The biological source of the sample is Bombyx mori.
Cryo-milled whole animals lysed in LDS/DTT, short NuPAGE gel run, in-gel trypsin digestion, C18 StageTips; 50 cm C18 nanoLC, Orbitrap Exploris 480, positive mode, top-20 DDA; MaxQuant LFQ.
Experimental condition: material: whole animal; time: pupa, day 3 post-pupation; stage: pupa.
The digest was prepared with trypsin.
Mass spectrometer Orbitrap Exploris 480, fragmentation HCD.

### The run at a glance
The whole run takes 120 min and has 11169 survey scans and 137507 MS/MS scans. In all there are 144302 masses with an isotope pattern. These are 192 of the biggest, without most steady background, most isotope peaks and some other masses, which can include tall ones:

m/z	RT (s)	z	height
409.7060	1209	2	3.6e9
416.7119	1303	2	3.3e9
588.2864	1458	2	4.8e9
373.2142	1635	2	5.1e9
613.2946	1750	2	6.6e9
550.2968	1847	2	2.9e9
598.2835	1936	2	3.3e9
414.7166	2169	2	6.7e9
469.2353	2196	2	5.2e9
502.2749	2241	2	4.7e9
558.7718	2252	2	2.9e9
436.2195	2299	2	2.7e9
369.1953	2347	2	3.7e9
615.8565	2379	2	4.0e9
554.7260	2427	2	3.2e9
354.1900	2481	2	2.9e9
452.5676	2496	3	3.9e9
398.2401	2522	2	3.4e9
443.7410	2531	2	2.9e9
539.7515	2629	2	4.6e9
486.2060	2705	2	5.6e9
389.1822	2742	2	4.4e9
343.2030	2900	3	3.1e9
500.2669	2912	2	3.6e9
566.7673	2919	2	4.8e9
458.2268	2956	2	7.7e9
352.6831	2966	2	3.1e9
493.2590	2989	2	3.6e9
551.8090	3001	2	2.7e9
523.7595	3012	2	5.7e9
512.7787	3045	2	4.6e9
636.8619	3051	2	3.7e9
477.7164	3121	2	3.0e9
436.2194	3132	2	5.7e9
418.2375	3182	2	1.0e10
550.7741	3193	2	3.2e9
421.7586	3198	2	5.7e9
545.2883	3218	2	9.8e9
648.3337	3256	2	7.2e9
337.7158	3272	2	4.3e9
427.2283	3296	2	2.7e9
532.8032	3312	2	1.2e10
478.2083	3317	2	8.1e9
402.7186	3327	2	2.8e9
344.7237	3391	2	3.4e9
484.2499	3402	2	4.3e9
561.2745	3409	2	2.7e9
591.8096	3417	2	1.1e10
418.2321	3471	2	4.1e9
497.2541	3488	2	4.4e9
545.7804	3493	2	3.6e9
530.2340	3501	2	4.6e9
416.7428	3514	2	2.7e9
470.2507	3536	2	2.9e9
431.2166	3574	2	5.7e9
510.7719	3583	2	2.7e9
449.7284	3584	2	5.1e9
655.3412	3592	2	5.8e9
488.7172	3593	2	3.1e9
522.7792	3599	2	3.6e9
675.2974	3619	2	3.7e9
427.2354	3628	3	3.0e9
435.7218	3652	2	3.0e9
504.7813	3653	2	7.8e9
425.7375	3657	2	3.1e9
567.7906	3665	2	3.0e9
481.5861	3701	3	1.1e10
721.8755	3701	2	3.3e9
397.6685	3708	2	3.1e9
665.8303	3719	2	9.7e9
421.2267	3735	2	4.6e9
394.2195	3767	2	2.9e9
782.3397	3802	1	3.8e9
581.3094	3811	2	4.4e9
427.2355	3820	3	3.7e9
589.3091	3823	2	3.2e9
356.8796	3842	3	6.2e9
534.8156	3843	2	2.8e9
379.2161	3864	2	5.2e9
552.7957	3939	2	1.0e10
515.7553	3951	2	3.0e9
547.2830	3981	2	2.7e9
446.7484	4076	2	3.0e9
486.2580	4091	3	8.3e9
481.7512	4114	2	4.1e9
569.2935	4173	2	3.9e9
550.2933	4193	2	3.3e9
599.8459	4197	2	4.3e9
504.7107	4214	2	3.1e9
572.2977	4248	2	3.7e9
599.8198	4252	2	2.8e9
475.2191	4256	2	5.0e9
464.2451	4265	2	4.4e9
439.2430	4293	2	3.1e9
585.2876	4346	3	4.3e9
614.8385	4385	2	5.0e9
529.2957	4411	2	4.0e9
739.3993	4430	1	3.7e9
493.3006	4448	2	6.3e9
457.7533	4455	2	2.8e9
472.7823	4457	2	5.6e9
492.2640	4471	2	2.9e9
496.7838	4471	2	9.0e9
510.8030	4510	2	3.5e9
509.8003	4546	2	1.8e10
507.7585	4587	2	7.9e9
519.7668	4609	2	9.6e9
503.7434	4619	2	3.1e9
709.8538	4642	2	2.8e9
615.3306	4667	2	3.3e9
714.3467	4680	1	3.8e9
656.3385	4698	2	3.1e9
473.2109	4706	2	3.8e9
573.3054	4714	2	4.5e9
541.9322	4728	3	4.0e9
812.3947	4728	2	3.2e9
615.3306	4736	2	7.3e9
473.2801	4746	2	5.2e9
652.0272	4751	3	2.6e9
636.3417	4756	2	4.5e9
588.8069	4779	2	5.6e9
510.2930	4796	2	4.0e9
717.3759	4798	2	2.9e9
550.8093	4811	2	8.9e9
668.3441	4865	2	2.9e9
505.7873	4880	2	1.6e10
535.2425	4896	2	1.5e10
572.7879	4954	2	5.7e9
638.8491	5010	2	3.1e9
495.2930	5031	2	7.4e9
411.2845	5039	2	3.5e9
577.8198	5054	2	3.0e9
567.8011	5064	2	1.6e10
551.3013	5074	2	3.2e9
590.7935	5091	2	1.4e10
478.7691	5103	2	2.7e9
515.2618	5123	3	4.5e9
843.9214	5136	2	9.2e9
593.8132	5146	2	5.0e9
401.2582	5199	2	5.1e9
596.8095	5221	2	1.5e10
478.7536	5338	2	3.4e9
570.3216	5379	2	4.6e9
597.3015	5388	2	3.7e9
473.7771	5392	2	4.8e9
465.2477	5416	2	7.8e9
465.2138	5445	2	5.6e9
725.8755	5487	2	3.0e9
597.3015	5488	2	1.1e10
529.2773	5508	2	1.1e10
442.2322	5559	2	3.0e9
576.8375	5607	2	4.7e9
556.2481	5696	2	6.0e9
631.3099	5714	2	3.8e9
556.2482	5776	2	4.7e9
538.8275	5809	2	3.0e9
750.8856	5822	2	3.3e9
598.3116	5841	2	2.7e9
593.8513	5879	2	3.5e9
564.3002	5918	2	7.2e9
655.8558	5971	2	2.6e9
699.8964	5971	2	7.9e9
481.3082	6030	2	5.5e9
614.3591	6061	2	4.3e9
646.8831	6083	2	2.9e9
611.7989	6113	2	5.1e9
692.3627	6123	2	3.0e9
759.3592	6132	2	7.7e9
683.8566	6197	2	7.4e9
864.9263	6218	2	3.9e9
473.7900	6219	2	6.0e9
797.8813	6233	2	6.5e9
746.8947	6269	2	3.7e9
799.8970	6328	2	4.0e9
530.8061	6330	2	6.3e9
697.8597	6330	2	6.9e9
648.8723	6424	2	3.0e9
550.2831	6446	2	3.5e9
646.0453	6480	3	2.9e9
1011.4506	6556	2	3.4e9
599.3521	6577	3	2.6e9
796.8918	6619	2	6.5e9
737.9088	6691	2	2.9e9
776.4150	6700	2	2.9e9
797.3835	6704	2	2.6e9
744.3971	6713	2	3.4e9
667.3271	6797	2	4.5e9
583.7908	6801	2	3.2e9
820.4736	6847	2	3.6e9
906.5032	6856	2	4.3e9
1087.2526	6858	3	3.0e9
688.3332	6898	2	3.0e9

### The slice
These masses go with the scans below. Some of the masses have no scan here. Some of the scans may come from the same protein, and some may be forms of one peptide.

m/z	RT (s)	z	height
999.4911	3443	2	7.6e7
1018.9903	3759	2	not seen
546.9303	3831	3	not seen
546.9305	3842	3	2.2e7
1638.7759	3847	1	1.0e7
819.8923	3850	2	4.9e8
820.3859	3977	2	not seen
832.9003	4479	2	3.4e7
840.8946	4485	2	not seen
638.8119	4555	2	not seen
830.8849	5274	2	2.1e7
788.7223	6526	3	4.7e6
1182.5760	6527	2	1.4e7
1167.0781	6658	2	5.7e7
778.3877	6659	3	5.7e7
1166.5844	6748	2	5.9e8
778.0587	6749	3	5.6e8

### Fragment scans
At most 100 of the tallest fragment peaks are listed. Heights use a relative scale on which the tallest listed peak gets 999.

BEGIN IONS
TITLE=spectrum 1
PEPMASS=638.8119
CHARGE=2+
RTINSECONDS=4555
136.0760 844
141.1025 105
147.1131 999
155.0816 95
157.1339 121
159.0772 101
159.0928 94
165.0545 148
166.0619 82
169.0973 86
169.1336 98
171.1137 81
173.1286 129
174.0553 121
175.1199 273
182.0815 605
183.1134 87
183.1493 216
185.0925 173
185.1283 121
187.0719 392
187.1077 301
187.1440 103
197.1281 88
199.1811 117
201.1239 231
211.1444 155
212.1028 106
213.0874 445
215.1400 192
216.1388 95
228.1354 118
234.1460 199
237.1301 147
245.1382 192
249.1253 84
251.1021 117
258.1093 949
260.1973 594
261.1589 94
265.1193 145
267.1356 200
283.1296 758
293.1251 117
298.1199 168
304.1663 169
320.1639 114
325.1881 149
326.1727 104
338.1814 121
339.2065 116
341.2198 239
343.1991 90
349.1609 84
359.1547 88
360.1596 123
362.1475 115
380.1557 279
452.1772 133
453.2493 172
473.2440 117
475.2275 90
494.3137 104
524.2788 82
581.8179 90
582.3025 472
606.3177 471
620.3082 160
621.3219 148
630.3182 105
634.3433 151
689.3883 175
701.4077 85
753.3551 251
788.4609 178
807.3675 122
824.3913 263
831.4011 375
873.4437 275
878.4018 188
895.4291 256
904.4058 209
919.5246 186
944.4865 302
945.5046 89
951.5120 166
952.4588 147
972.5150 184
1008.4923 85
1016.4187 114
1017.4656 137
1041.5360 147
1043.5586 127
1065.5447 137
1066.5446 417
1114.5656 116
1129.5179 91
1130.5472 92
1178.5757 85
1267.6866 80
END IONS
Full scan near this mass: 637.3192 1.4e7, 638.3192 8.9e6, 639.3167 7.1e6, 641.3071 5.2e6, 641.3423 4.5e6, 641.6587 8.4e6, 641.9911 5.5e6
Top hit: NPLQNADAAVTY (99%)
Matched peaks:
imm(Y): 136.0760
y1: 182.0815
b2: 212.1028
int(ADA): 258.1093
y2-H2O: 265.1193
y2: 283.1296
b3: 325.1881
int(PLQ): 339.2065
int(AAVT): 343.1991
b4: 453.2493
b7: 753.3551
b8-NH3: 807.3675
b8: 824.3913
b9-NH3: 878.4018
b9: 895.4291

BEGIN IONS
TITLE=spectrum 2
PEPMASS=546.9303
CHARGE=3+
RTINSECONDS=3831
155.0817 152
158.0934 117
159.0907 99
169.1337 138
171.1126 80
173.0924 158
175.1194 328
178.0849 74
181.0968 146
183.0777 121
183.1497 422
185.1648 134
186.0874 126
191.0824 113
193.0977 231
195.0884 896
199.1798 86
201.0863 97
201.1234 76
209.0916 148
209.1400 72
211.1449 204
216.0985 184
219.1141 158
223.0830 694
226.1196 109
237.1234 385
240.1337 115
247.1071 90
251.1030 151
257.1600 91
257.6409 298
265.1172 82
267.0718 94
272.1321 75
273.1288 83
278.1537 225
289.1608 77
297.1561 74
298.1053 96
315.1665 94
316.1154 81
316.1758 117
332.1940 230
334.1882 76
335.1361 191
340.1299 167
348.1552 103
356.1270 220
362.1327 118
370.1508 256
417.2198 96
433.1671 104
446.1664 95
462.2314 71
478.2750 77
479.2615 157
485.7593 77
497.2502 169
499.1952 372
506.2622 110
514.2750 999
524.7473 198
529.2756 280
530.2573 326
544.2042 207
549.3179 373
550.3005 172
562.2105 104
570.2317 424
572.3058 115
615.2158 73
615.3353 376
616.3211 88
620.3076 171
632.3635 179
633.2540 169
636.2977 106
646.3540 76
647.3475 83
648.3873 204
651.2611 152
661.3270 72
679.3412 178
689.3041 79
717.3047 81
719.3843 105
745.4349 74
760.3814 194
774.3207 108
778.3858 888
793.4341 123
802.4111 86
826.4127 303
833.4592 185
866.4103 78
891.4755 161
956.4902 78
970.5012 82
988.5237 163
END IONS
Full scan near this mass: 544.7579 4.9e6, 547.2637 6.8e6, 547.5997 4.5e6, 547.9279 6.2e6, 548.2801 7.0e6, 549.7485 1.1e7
Top hit: EADYTAPIYTPQNR (99%)
Matched peaks:
y1-NH3: 158.0934
a2: 173.0924
y1: 175.1194
b2-H2O: 183.0777
b2: 201.0863
y4++: 257.6409
y2-NH3: 272.1321
y2: 289.1608
b3-H2O: 298.1053
b3: 316.1154
y3: 417.2198
y8-H2O++: 485.7593
y4-NH3: 497.2502
y4: 514.2750
b5-H2O: 562.2105
int(PIYTP): 572.3058
b6-H2O: 633.2540
b6: 651.2611
y6-H2O: 760.3814
y6: 778.3858
y7: 891.4755
y8-H2O: 970.5012
y8: 988.5237

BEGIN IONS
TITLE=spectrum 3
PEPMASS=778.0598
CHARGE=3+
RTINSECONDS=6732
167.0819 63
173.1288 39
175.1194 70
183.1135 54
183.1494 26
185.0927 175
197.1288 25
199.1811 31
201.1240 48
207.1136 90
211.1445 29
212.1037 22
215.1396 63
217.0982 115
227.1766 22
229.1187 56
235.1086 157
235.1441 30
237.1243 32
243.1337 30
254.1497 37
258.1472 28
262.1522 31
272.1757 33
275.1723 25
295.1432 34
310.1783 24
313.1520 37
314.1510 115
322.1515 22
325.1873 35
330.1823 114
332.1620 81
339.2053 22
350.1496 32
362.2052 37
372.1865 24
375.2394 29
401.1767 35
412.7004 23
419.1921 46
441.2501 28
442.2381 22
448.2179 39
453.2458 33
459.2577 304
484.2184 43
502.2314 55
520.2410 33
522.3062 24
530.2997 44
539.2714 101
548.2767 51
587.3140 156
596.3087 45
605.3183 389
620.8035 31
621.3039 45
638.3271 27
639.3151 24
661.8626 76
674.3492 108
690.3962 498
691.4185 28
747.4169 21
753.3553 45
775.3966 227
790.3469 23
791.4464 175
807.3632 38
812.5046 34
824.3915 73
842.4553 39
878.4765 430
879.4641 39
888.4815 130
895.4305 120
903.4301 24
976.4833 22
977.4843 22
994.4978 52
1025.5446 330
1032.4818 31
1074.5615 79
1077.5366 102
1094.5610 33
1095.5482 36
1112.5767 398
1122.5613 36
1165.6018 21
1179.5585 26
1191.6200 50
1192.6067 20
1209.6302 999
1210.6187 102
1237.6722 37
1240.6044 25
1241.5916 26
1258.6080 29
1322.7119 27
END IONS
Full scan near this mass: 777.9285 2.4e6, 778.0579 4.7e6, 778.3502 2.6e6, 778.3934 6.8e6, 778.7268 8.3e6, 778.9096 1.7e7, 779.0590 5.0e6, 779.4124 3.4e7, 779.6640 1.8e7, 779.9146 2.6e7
Against scan 1, this peptide measures about 1055.55 Da heavier. Shared peaks include that scan's b2, b3, b4, b7, b8 and b9.
Top hit: NPLQNADAAVTYWLTSGAPSQK (99%)
Matched peaks:
b2: 212.1037
y2-NH3: 258.1472
y2: 275.1723
int(PSQ-H2O): 295.1432
int(PSQ): 313.1520
b3: 325.1873
int(PLQ): 339.2053
y3: 362.2052
y4-H2O: 441.2501
b4: 453.2458
y4: 459.2577
y5: 530.2997
y6: 587.3140
b6-NH3: 621.3039
b6: 638.3271
int(PLQNAD): 639.3151
y7: 674.3492
b7: 753.3553
y8: 775.3966
b8-NH3: 807.3632
b8: 824.3915
y9: 888.4815
b9: 895.4305
b10-H2O: 976.4833
b10-H2O iso1: 977.4843
b10: 994.4978
y10: 1074.5615
b11-H2O: 1077.5366
b11: 1095.5482
b12-H2O: 1240.6044
b12-NH3: 1241.5916
b12: 1258.6080

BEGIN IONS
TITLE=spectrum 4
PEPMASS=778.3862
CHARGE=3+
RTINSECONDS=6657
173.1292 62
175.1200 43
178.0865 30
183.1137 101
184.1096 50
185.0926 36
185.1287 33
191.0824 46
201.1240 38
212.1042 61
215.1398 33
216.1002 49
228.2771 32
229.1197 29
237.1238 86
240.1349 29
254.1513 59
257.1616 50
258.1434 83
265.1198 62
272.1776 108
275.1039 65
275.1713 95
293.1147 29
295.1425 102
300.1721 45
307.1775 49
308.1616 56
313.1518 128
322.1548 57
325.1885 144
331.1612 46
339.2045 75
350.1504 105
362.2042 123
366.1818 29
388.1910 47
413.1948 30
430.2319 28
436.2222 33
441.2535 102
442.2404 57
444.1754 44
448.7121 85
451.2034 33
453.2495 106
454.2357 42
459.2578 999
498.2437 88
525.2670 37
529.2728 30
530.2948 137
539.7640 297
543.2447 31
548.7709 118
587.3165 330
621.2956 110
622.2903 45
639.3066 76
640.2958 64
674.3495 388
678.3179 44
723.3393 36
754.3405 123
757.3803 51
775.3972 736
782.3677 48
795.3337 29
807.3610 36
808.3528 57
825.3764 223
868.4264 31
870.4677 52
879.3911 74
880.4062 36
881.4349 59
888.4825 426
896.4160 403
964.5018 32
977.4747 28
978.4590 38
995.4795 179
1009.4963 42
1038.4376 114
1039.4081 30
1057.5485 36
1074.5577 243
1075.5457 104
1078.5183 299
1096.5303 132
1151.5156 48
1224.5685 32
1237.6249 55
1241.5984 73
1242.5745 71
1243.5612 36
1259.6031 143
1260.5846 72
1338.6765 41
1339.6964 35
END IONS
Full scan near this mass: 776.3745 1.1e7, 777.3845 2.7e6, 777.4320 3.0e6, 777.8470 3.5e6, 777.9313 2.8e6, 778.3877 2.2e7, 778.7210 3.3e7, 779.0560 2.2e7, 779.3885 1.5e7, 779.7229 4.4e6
Relative to scan 3, this peptide measures about 0.98 Da heavier. Recurring here: that scan's y3, y4, y5, y6, y7, y8, y9 and y10. Shifted by that mass: that scan's b6 to 639.3066, b7 to 754.3405, b8 to 825.3764, b9 to 896.4160, b10 to 995.4795.
Top hit: NPLQN[+0.9840]ADAAVTYWLTSGAPSQK (90%)
Matched peaks:
int(VT-CO): 173.1292
int(VT-H2O): 183.1137
a2: 184.1096
int(PS): 185.0926
int(VT): 201.1240
b2: 212.1042
int(LT): 215.1398
int(SQ): 216.1002
int(TY-CO): 237.1238
y2-H2O: 257.1616
y2-NH3: 258.1434
int(TY): 265.1198
int(WL-CO): 272.1776
y2: 275.1713
int(PSQ-H2O): 295.1425
int(WL): 300.1721
b3-H2O: 307.1775
b3-NH3: 308.1616
int(PSQ): 313.1518
int(YW-CO): 322.1548
b3: 325.1885
int(PLQ): 339.2045
int(YW): 350.1504
y3: 362.2042
b4-NH3: 436.2222
b4: 453.2495
y4: 459.2578
int(PLQN[+0.9840]A): 525.2670
y10-NH3++: 529.2728
y5: 530.2948
y6: 587.3165
b6-H2O: 621.2956
b6-NH3: 622.2903
b6: 639.3066
int(PLQN[+0.9840]AD): 640.2958
y7: 674.3495
b7: 754.3405
y8-H2O: 757.3803
y8: 775.3972
b8-H2O: 807.3610
b8-NH3: 808.3528
b8: 825.3764
y9-H2O: 870.4677
b9-NH3: 879.3911
y9: 888.4825
b9: 896.4160
b10-H2O: 977.4747
b10-NH3: 978.4590
b10: 995.4795
y10: 1074.5577
b11-H2O: 1078.5183
b11: 1096.5303
y11: 1237.6249
b12-NH3: 1242.5745
b12: 1259.6031
y12: 1338.6765

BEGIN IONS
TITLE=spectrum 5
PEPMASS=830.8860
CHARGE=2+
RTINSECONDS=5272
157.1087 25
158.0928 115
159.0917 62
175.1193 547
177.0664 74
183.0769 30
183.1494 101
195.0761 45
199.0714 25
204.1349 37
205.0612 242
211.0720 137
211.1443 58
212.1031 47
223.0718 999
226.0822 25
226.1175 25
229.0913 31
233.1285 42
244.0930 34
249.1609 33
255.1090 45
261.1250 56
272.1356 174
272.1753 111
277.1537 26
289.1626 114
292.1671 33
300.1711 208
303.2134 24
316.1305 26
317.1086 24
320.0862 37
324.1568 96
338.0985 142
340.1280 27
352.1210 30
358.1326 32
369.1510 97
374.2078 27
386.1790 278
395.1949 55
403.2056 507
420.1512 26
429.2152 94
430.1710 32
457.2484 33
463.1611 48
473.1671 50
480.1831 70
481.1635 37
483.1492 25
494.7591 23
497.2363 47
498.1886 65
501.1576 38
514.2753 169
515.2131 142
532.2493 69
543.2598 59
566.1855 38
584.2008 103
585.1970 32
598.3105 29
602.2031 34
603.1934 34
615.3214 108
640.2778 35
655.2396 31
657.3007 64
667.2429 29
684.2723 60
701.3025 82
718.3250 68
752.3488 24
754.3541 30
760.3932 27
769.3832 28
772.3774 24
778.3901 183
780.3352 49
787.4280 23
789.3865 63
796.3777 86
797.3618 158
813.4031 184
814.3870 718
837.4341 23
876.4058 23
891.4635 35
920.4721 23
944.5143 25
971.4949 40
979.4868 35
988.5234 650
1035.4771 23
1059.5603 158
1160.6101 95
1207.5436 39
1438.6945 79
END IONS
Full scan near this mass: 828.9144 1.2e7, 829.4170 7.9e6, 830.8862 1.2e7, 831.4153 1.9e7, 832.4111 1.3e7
Relative to scan 2, this peptide measures about 21.99 Da heavier. The peaks in common include that scan's y1, y2, y4, y6, y7 and y8. Moved by the same mass: scan 2's b2 to 223.0718, b3 to 338.0985.
Top hit: EADYTAPIYTPQNR, carrying a sodium ion in place of a proton (+21.982 Da) at an undetermined site (90%)
Matched peaks:
y1-H2O: 157.1087
y1-NH3: 158.0928
y1: 175.1193
int(PI-CO): 183.1494
a2: 195.0761
b2-H2O: 205.0612
int(PI): 211.1443
b2: 223.0718
int(PQ): 226.1175
int(IY-CO): 249.1609
y2-NH3: 272.1356
int(IY): 277.1537
y2: 289.1626
b3-H2O: 320.0862
b3: 338.0985
int(PIY): 374.2078
a4: 473.1671
b4-H2O: 483.1492
y8++: 494.7591
b4: 501.1576
y4: 514.2753
b5-H2O: 584.2008
b5: 602.2031
y5: 615.3214
b6-H2O: 655.2396
y6: 778.3901
y7: 891.4635
y8-NH3: 971.4949
y8: 988.5234
y9: 1059.5603
y10: 1160.6101
y12: 1438.6945

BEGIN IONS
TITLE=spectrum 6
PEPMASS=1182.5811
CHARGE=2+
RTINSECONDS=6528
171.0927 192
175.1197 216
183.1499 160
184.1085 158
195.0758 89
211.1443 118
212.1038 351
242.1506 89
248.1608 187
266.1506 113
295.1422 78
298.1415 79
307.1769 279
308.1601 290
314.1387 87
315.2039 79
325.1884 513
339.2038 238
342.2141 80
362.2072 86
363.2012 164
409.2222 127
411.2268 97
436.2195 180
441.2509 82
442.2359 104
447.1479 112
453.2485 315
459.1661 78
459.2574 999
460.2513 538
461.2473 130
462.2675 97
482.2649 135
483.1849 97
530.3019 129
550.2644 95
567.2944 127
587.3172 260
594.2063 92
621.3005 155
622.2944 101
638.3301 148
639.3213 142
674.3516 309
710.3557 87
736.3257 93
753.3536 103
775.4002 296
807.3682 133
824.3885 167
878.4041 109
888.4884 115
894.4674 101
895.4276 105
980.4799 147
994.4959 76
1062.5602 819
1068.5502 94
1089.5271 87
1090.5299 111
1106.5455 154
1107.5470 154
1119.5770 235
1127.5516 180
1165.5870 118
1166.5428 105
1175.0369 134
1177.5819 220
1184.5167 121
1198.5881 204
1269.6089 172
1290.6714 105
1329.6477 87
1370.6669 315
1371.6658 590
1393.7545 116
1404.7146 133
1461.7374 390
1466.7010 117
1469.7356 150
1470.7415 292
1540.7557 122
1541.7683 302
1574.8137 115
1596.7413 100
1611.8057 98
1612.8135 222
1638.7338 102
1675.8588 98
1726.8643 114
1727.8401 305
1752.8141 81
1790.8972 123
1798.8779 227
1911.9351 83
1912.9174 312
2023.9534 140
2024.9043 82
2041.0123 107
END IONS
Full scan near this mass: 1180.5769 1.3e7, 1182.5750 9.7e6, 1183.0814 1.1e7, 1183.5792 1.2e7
Compared with scan 3, the neutral mass is about 31.99 Da heavier. Recurring here: that scan's b10, y3, y4, y5, y6, y7, y8 and y9. Shifted by that mass: that scan's y10 to 1106.5455.
Top hit: NPLQNADAAVTYW[+31.9898]LTSGAPSQK (90%)
Matched peaks:
a2: 184.1085
b2-NH3: 195.0758
b2: 212.1038
int(AAV): 242.1506
b3-H2O: 307.1769
b3-NH3: 308.1601
b3: 325.1884
int(PLQ): 339.2038
y3: 362.2072
b4-NH3: 436.2195
y4-H2O: 441.2509
y4-NH3: 442.2359
b4: 453.2485
y4: 459.2574
y5: 530.3019
b5-NH3: 550.2644
b5: 567.2944
y6: 587.3172
b6-NH3: 621.3005
b6: 638.3301
y7: 674.3516
b7-NH3: 736.3257
b7: 753.3536
y8: 775.4002
b8-NH3: 807.3682
b8: 824.3885
b9-NH3: 878.4041
y9: 888.4884
b9: 895.4276
b10: 994.4959
y10-NH3: 1089.5271
y10-NH3 iso1: 1090.5299
y10: 1106.5455
y10 iso1: 1107.5470
y11: 1269.6089
y12: 1370.6669
y13: 1469.7356
y14: 1540.7557
y15: 1611.8057
y18: 1911.9351

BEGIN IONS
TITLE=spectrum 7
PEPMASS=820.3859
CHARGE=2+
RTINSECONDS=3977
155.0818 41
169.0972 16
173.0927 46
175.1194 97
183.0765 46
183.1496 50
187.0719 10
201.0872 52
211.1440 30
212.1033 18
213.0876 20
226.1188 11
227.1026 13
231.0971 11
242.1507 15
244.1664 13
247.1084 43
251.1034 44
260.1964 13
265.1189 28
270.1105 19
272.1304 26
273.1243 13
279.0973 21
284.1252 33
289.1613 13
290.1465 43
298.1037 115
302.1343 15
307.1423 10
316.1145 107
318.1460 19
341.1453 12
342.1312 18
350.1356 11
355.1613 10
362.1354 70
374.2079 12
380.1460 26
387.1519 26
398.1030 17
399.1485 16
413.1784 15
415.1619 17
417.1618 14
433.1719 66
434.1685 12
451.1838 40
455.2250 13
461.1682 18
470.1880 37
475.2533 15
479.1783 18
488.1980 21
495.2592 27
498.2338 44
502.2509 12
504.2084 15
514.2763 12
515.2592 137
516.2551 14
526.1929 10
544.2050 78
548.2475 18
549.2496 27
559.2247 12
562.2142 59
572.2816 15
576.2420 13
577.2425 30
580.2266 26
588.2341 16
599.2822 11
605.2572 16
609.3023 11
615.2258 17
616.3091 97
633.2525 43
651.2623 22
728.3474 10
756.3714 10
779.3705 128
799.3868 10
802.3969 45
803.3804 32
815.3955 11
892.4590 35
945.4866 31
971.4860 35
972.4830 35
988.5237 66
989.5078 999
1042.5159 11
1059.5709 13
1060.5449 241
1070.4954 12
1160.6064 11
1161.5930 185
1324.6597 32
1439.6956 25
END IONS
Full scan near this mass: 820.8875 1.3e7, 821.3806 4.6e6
Compared with scan 2, the neutral mass is about 0.99 Da heavier. The peaks in common include that scan's b2, b3, b6 and y1. Shifted by that mass: that scan's y2 to 290.1465, y4 to 515.2592, y6 to 779.3705, y7 to 892.4590, y8 to 989.5078.
Top hit: EADYTAPIYTPQN[+0.9840]R (95%)
Matched peaks:
int(AP): 169.0972
a2: 173.0927
y1: 175.1194
b2-H2O: 183.0765
int(PI-CO): 183.1496
int(AD): 187.0719
b2: 201.0872
int(PI): 211.1440
int(PQ): 226.1188
int(YT-H2O): 247.1084
int(DY-CO): 251.1034
int(YT): 265.1189
int(DY): 279.0973
y2: 290.1465
b3-H2O: 298.1037
b3: 316.1145
int(PQN[+0.9840]): 341.1453
int(ADY): 350.1356
int(DYT-H2O): 362.1354
int(PIY): 374.2079
int(DYT): 380.1460
a4: 451.1838
b4-H2O: 461.1682
int(PIYT): 475.2533
b4: 479.1783
y8++: 495.2592
y4-NH3: 498.2338
y4: 515.2592
b5-H2O: 562.2142
b5: 580.2266
y5-NH3: 599.2822
y5: 616.3091
b6-H2O: 633.2525
b6: 651.2623
y6: 779.3705
y7: 892.4590
y8-NH3: 972.4830
y8: 989.5078
y9: 1060.5449
y10: 1161.5930
y11: 1324.6597
y12: 1439.6956

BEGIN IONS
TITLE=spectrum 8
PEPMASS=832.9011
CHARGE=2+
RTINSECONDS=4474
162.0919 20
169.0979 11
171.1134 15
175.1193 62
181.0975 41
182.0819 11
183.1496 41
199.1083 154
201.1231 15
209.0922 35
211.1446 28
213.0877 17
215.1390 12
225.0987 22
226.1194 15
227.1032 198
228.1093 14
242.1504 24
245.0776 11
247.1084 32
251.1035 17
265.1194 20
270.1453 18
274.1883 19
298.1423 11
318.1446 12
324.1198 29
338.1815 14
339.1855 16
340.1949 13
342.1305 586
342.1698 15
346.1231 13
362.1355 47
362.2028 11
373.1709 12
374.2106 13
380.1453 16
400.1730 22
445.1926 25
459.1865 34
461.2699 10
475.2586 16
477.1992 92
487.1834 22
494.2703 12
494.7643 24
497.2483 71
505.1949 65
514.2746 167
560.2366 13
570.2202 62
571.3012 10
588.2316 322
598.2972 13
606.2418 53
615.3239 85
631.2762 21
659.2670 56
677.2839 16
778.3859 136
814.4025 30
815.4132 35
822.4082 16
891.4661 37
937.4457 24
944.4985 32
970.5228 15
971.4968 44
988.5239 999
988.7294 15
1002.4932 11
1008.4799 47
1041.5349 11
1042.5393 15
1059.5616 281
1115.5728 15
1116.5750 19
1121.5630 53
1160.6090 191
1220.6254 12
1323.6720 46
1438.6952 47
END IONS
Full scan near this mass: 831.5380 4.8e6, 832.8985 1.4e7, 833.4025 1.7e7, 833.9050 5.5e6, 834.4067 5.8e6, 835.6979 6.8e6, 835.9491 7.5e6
Against scan 2, this peptide measures about 26.02 Da heavier. Shared peaks include scan 2's y1, y4, y6, y7 and y8. Moved by the same mass: that scan's b2 to 227.1032, b3 to 342.1305, b6 to 677.2839.
Top hit: [+26.0157]-EADYTAPIYTPQNR (85%)
Matched peaks:
int(AP): 169.0979
y1: 175.1193
int(PI-CO): 183.1496
a2: 199.1083
b2-H2O: 209.0922
int(PI): 211.1446
int(PQ): 226.1194
b2: 227.1032
b2 iso1: 228.1093
int(YT-H2O): 247.1084
int(YT): 265.1194
int(TAP): 270.1453
b3-H2O: 324.1198
b3: 342.1305
int(DYT-H2O): 362.1355
int(PIY): 374.2106
int(DYT): 380.1453
int(PIYT): 475.2586
a4: 477.1992
b4-H2O: 487.1834
y8++: 494.7643
y4-NH3: 497.2483
b4: 505.1949
y4: 514.2746
b5-H2O: 588.2316
y5-NH3: 598.2972
b5: 606.2418
y5: 615.3239
b6-H2O: 659.2670
b6: 677.2839
y6: 778.3859
y7: 891.4661
y8-NH3: 971.4968
y8: 988.5239
y9-NH3: 1042.5393
y9: 1059.5616
y10: 1160.6090
y11: 1323.6720
y12: 1438.6952

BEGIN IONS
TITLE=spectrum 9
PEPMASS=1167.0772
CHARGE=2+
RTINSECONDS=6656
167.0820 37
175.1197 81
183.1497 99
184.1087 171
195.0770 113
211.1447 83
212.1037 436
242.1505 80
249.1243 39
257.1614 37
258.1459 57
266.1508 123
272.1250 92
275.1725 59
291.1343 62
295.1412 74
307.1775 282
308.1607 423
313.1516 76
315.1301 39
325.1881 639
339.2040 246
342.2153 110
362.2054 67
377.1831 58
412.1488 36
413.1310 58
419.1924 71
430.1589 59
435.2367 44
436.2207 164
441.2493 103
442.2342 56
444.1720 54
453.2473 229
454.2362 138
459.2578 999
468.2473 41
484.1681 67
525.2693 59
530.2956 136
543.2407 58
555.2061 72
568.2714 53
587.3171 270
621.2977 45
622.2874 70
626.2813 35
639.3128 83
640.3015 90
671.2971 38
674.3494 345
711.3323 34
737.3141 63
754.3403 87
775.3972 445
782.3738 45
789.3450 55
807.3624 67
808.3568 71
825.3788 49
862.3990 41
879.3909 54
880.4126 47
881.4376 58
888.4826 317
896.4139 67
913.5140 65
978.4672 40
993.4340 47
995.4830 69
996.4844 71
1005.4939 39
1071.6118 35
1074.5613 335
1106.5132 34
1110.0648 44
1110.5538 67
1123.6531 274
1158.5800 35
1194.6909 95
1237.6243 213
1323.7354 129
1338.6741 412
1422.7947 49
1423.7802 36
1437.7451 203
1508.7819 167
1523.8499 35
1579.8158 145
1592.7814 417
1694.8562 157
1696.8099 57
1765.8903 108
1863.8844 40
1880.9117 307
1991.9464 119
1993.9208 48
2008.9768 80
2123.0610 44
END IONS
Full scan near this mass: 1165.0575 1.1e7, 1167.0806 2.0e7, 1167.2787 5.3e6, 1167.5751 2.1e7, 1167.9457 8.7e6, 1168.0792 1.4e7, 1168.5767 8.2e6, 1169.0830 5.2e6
Same neutral mass as scan 4, at another charge and at about the same time. Shared peaks include scan 4's y5, y6, y7, y8, y9, y10, y11 and y12.
Top hit: NPLQN[+0.9840]ADAAVTYWLTSGAPSQK (99%)
Matched peaks:
int(PL-CO): 183.1497
a2: 184.1087
b2-NH3: 195.0770
int(PL): 211.1447
b2: 212.1037
int(LQ): 242.1505
y2-H2O: 257.1614
y2-NH3: 258.1459
y2: 275.1725
int(PSQ-H2O): 295.1412
b3-H2O: 307.1775
b3-NH3: 308.1607
int(PSQ): 313.1516
int(QN[+0.9840]A): 315.1301
b3: 325.1881
int(PLQ): 339.2040
y3: 362.2054
int(QN[+0.9840]AD): 430.1589
b4-H2O: 435.2367
b4-NH3: 436.2207
y4-H2O: 441.2493
y4-NH3: 442.2342
b4: 453.2473
y4: 459.2578
int(PLQN[+0.9840]A): 525.2693
y5: 530.2956
b5: 568.2714
y6: 587.3171
b6-H2O: 621.2977
b6-NH3: 622.2874
b6: 639.3128
y7: 674.3494
b7-NH3: 737.3141
b7: 754.3403
y8: 775.3972
b8-H2O: 807.3624
b8-NH3: 808.3568
b8: 825.3788
b9-NH3: 879.3909
y9: 888.4826
b9: 896.4139
b10: 995.4830
y19-NH3++: 996.4844
y10: 1074.5613
y21++: 1110.0648
y11: 1237.6243
y12: 1338.6741
y13: 1437.7451
y14: 1508.7819
y15: 1579.8158
y16: 1694.8562
y17: 1765.8903
y18-NH3: 1863.8844
y18: 1880.9117
y19-NH3: 1991.9464
y19: 2008.9768

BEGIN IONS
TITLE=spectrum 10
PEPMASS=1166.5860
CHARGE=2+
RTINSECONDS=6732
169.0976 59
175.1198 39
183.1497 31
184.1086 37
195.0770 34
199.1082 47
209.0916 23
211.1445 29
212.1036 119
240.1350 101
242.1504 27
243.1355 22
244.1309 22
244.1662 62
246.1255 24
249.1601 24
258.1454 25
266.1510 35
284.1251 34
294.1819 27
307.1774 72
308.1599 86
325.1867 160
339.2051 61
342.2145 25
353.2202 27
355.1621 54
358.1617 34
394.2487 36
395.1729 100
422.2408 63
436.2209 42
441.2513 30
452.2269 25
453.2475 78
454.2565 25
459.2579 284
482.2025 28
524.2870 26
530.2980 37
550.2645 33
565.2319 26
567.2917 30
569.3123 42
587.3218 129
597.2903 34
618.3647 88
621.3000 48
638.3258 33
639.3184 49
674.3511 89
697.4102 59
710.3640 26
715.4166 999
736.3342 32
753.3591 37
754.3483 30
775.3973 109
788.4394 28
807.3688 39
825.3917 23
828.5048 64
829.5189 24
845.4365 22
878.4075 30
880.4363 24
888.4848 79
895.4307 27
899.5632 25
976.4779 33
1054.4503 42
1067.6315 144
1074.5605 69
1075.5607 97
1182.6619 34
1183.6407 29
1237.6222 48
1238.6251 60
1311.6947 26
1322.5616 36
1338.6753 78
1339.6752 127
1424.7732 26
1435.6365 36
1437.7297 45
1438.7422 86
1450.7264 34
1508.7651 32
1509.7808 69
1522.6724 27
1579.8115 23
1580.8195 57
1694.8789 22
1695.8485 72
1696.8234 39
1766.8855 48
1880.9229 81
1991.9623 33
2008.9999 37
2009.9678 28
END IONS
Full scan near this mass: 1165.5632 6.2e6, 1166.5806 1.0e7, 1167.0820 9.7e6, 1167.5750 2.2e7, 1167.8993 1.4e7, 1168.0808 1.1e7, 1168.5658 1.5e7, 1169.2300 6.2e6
Same neutral mass as scan 3, in a different charge state and at about the same time. The peaks in common include scan 3's b9, y4, y5, y6, y7, y8, y9 and y10.
Top hit: NPLQNADAAVTYWLTSGAPSQK (99%)
Matched peaks:
a2: 184.1086
b2-NH3: 195.0770
b2: 212.1036
int(AAV): 242.1504
y2-NH3: 258.1454
b3-H2O: 307.1774
b3-NH3: 308.1599
b3: 325.1867
int(PLQ): 339.2051
b4-NH3: 436.2209
y4-H2O: 441.2513
b4: 453.2475
y4: 459.2579
int(PLQNA): 524.2870
y5: 530.2980
b5-NH3: 550.2645
b5: 567.2917
y6-H2O: 569.3123
y6: 587.3218
b6-NH3: 621.3000
b6: 638.3258
y7: 674.3511
y13-H2O++: 710.3640
b7-NH3: 736.3342
b7: 753.3591
y8: 775.3973
b8-NH3: 807.3688
b9-NH3: 878.4075
y9: 888.4848
b9: 895.4307
b10-H2O: 976.4779
y10: 1074.5605
y11: 1237.6222
y11 iso1: 1238.6251
y12: 1338.6753
y12 iso1: 1339.6752
y13: 1437.7297
y14: 1508.7651
y15: 1579.8115

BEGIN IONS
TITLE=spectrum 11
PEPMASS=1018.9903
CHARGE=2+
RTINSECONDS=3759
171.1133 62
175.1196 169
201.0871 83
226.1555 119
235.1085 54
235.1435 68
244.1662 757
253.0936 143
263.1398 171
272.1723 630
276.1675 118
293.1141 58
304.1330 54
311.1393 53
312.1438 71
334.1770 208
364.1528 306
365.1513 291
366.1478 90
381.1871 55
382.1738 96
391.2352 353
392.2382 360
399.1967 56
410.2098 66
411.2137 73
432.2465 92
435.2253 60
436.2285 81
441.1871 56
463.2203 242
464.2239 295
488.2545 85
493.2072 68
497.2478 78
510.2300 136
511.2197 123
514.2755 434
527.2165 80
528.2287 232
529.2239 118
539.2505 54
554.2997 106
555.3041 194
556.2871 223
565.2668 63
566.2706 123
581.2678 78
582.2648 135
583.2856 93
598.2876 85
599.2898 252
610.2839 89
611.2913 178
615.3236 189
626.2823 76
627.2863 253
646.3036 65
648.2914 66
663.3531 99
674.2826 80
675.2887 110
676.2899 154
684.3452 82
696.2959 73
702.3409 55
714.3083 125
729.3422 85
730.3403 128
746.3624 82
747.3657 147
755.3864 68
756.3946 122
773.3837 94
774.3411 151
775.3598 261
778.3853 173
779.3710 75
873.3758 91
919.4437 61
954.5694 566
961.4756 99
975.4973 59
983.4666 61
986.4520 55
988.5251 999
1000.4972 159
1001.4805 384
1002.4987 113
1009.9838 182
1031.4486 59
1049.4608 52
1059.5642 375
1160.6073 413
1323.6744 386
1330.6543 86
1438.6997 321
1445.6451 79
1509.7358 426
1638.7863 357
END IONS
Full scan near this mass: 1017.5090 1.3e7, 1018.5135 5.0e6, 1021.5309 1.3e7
Against scan 2, the neutral mass is about 398.20 Da heavier. Shared peaks include that scan's y1, y4, y6 and y8. Shifted by that mass: that scan's b3 to 714.3083 (b6 here), b6 to 1049.4608 (b9 here).
Top hit: [+42.0106]-NNKEADYTAPIYTPQNR (80%)
Matched peaks:
y1: 175.1196
b2-H2O: 253.0936
b3-H2O: 381.1871
b3-NH3: 382.1738
b3: 399.1967
y4-NH3: 497.2478
b4-H2O: 510.2300
b4-NH3: 511.2197
y4: 514.2755
b5-H2O: 581.2678
y5: 615.3236
b6-H2O: 696.2959
b6: 714.3083
y13-H2O++: 746.3624
y6: 778.3853
y8: 988.5251
prec-H2O++: 1009.9838
b9-H2O: 1031.4486
b9: 1049.4608
y9: 1059.5642
y10: 1160.6073
y11: 1323.6744
y12: 1438.6997
y13: 1509.7358
y14: 1638.7863

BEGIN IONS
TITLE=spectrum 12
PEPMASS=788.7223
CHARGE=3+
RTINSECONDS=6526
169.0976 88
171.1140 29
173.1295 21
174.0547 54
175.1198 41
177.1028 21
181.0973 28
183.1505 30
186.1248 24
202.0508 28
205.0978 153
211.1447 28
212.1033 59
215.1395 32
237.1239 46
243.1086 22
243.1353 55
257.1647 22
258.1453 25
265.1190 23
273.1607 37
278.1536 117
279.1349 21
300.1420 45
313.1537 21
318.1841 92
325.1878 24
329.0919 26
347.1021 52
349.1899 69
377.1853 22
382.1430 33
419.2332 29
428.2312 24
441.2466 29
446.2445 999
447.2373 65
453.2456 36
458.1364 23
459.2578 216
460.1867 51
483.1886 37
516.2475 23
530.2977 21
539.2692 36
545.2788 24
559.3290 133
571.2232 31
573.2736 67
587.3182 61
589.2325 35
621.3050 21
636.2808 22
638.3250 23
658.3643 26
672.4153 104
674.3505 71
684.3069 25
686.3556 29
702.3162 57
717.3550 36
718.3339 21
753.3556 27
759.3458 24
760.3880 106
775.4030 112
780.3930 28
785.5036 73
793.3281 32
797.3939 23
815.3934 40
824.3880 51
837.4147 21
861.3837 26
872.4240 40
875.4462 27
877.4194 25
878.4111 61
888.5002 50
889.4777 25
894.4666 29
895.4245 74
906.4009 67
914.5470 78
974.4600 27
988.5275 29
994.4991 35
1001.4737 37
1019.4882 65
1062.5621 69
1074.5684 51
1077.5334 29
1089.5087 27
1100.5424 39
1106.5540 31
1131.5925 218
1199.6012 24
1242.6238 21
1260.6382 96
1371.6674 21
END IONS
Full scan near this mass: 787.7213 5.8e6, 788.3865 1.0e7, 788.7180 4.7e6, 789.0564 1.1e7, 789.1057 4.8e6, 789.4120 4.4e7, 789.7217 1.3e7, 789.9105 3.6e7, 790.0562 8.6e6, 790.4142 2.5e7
Same neutral mass as scan 6, at another charge and at about the same time. Shared peaks include scan 6's b9, b10, y4, y5, y6, y7, y8 and y10.
Top hit: NPLQNADAAVTYW[+31.9898]LTSGAPSQK (85%)
Matched peaks:
b2: 212.1033
y2-NH3: 258.1453
b3: 325.1878
y4-H2O: 441.2466
b4: 453.2456
y4: 459.2578
y5: 530.2977
y6: 587.3182
b6-NH3: 621.3050
b6: 638.3250
y7: 674.3505
b7: 753.3556
y8: 775.4030
y15-H2O++: 797.3939
b8: 824.3880
b9-H2O: 877.4194
b9-NH3: 878.4111
b9: 895.4245
b10: 994.4991
b11-H2O: 1077.5334
y10: 1106.5540

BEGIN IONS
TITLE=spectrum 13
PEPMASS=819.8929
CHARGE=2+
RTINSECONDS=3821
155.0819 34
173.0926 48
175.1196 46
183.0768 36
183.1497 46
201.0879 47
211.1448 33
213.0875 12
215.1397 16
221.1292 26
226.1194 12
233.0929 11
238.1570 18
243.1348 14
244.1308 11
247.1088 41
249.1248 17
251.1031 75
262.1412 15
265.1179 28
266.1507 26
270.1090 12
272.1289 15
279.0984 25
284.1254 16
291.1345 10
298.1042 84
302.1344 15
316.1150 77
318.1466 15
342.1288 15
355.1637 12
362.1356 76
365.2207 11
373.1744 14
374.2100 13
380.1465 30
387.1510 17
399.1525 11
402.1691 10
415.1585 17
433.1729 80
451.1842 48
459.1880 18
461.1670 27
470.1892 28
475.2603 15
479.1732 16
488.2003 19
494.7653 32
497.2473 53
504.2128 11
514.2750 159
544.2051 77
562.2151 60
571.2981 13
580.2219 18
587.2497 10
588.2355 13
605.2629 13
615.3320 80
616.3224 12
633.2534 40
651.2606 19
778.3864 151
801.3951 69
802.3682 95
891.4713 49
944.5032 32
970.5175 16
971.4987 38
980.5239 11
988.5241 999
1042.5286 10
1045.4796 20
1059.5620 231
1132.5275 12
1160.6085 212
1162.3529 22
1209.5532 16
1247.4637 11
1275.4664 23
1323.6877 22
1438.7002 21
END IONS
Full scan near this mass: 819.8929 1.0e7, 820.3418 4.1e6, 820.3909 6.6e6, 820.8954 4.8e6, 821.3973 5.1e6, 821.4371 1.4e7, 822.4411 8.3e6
The same neutral mass as scan 2, in a different charge state and at about the same time. The peaks in common include scan 2's b2, b3, b6, y1, y4, y6, y7 and y8.
Top hit: EADYTAPIYTPQNR (99%)
Matched peaks:
a2: 173.0926
y1: 175.1196
b2-H2O: 183.0768
int(PI-CO): 183.1497
b2: 201.0879
int(PI): 211.1448
int(PQ): 226.1194
int(YT-H2O): 247.1088
int(DY-CO): 251.1031
int(YT): 265.1179
int(DY): 279.0984
b3-H2O: 298.1042
b3: 316.1150
int(DYT-H2O): 362.1356
int(PIY): 374.2100
int(DYT): 380.1465
int(ADYT): 451.1842
b4-H2O: 461.1670
int(PIYT): 475.2603
y8++: 494.7653
y4-NH3: 497.2473
y4: 514.2750
b5-H2O: 562.2151
b5: 580.2219
b6-H2O: 633.2534
b6: 651.2606
y6: 778.3864
y7: 891.4713
y8-H2O: 970.5175
y8-NH3: 971.4987
y8: 988.5241
y9-NH3: 1042.5286
y9: 1059.5620
y10: 1160.6085
y12: 1438.7002

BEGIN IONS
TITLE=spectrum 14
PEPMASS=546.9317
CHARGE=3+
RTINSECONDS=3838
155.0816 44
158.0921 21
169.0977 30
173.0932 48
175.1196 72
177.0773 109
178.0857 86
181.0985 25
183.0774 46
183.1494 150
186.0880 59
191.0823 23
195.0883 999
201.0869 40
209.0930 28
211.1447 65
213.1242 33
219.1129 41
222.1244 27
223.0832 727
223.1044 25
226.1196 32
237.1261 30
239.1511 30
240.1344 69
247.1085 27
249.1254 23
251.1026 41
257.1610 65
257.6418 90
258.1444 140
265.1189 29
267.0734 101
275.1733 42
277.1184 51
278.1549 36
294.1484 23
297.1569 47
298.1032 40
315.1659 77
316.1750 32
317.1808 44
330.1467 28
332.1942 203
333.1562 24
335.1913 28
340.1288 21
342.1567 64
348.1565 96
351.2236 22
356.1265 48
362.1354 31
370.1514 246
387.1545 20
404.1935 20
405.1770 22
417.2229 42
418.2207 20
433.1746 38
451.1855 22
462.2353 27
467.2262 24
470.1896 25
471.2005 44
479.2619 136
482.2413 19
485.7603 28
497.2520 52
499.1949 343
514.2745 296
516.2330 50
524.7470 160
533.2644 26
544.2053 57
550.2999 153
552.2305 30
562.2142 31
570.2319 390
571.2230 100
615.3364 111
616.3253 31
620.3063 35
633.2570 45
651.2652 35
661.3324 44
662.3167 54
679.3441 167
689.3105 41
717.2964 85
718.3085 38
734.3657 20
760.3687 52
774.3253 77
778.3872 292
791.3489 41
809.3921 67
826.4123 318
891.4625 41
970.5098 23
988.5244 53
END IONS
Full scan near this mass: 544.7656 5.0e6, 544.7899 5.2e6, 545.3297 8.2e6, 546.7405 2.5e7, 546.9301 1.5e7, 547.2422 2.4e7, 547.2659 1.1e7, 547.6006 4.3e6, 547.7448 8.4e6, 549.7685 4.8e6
Same neutral mass as scan 13, at another charge and at about the same time. Recurring here: that scan's b2, b6, y1, y4, y6 and y8.
Top hit: EADYTAPIYTPQNR (99%)
Matched peaks:
y1-NH3: 158.0921
a2: 173.0932
y1: 175.1196
b2-H2O: 183.0774
b2: 201.0869
y4-NH3++: 249.1254
y4++: 257.6418
b3-H2O: 298.1032
y3: 417.2229
y8-H2O++: 485.7603
y4-NH3: 497.2520
y4: 514.2745
b5-H2O: 562.2142
b6-H2O: 633.2570
b6: 651.2652
y6: 778.3872
y8-H2O: 970.5098
y8: 988.5244

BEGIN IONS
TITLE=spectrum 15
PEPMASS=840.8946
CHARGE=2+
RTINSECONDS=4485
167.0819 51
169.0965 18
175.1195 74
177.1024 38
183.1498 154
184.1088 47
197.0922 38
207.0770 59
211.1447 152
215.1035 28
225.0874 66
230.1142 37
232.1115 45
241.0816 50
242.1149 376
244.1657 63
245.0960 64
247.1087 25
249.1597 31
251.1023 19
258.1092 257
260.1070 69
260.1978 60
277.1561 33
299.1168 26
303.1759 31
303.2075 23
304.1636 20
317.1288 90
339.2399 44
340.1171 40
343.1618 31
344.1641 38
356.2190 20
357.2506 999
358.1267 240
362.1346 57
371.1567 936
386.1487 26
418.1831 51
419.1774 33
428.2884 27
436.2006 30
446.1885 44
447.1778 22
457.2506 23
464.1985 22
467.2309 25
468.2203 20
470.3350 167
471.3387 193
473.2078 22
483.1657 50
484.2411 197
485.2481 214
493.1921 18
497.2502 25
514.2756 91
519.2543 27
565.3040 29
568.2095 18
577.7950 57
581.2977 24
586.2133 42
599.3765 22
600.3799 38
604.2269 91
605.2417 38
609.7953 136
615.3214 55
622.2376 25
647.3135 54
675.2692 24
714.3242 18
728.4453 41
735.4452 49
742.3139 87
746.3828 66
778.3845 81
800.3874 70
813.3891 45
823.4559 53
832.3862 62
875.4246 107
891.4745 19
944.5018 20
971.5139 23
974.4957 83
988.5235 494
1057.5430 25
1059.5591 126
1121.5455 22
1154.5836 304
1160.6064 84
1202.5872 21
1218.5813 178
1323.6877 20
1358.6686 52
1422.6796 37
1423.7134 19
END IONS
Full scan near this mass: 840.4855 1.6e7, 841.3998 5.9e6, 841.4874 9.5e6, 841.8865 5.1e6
Against scan 14, the neutral mass is about 42.00 Da heavier. The peaks in common include scan 14's y1, y4, y6 and y8.
Top hit: [+42.0106]-EADYTAPIYTPQNR (75%)
Matched peaks:
y1: 175.1195
a2: 215.1035
b2-H2O: 225.0874
b3-H2O: 340.1171
b3: 358.1267
y4-NH3: 497.2502
y4: 514.2756
b5-H2O: 604.2269
y5: 615.3214
b5: 622.2376
b6-H2O: 675.2692
y6: 778.3845
prec-NH3++: 832.3862
y7: 891.4745
y8: 988.5235
y9: 1059.5591
y10: 1160.6064
y11: 1323.6877

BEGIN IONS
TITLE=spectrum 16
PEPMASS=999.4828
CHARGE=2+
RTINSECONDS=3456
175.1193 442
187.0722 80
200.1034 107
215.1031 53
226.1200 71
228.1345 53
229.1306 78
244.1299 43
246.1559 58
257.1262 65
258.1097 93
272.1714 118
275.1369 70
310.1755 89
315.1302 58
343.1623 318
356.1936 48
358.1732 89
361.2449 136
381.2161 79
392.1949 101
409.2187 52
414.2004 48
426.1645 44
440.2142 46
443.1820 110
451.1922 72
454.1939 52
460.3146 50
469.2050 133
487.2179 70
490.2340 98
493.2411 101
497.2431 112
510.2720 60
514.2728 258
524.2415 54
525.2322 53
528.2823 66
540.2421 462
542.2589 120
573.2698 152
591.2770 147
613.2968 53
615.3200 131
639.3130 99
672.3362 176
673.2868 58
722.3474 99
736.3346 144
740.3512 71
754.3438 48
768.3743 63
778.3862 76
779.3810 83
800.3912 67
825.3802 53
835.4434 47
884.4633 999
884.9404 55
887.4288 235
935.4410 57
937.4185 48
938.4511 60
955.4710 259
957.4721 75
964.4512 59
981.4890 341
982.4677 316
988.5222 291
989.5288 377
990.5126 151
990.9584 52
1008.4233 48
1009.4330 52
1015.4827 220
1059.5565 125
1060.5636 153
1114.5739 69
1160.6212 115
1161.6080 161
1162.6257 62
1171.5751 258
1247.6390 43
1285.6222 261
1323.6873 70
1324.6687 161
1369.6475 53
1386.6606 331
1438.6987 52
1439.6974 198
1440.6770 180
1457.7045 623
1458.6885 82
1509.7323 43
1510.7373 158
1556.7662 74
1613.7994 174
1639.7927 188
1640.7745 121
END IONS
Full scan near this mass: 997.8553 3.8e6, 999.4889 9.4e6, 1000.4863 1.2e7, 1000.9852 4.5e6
Top hit: N[+0.9840]NKEADYTAPIYTPQNR at M+2 (55%); alternatively NN[+0.9840]KEADYTAPIYTPQNR at M+2 (35%)
Matched peaks for the first candidate:
y1: 175.1193
b3: 358.1732
b8++: 469.2050
b4: 487.2179
y4-NH3: 497.2431
y4: 514.2728
b5-H2O: 540.2421
y5: 615.3200
b6: 673.2868
y6: 778.3862
y8: 988.5222
y8 iso1: 989.5288
b9: 1008.4233
b9 iso1: 1009.4330
y9: 1059.5565
y9 iso1: 1060.5636
y10: 1160.6212
y11: 1323.6873
y12: 1438.6987
y12 iso1: 1439.6974
y13: 1509.7323
y13 iso1: 1510.7373

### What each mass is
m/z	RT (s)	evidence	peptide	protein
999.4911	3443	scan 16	N[+0.9840]NKEADYTAPIYTPQNR at M+2 (uncertain)	EN03
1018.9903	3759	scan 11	[+42.0106]-NNKEADYTAPIYTPQNR (uncertain)	EN03, if the peptide is right
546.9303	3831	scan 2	EADYTAPIYTPQNR	EN03
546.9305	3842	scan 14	EADYTAPIYTPQNR	EN03
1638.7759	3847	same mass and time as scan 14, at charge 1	EADYTAPIYTPQNR	EN03
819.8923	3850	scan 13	EADYTAPIYTPQNR	EN03
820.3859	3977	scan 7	EADYTAPIYTPQN[+0.9840]R	EN03
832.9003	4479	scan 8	[+26.0157]-EADYTAPIYTPQNR	EN03
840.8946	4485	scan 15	[+42.0106]-EADYTAPIYTPQNR (uncertain)	EN03, if the peptide is right
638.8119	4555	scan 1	NPLQNADAAVTY	EN03
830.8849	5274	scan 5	EADYTAPIYTPQNR, carrying a sodium ion in place of a proton (+21.982 Da) at an undetermined site	EN03
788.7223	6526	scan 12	NPLQNADAAVTYW[+31.9898]LTSGAPSQK	EN03
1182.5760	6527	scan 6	NPLQNADAAVTYW[+31.9898]LTSGAPSQK	EN03
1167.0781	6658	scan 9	NPLQN[+0.9840]ADAAVTYWLTSGAPSQK	EN03
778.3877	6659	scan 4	NPLQN[+0.9840]ADAAVTYWLTSGAPSQK	EN03
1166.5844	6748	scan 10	NPLQNADAAVTYWLTSGAPSQK	EN03
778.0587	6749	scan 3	NPLQNADAAVTYWLTSGAPSQK	EN03

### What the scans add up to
- Scans 1, 2, 3, 4, 5, 6, 7, 8, 9, 10, 12, 13, 14 and 16: 4 peptides of Chitinase-like protein EN03 (EN03, Q9GV28). These scans cover residues 250-288 of its 433 residues. Scans 11 and 15 may belong here too.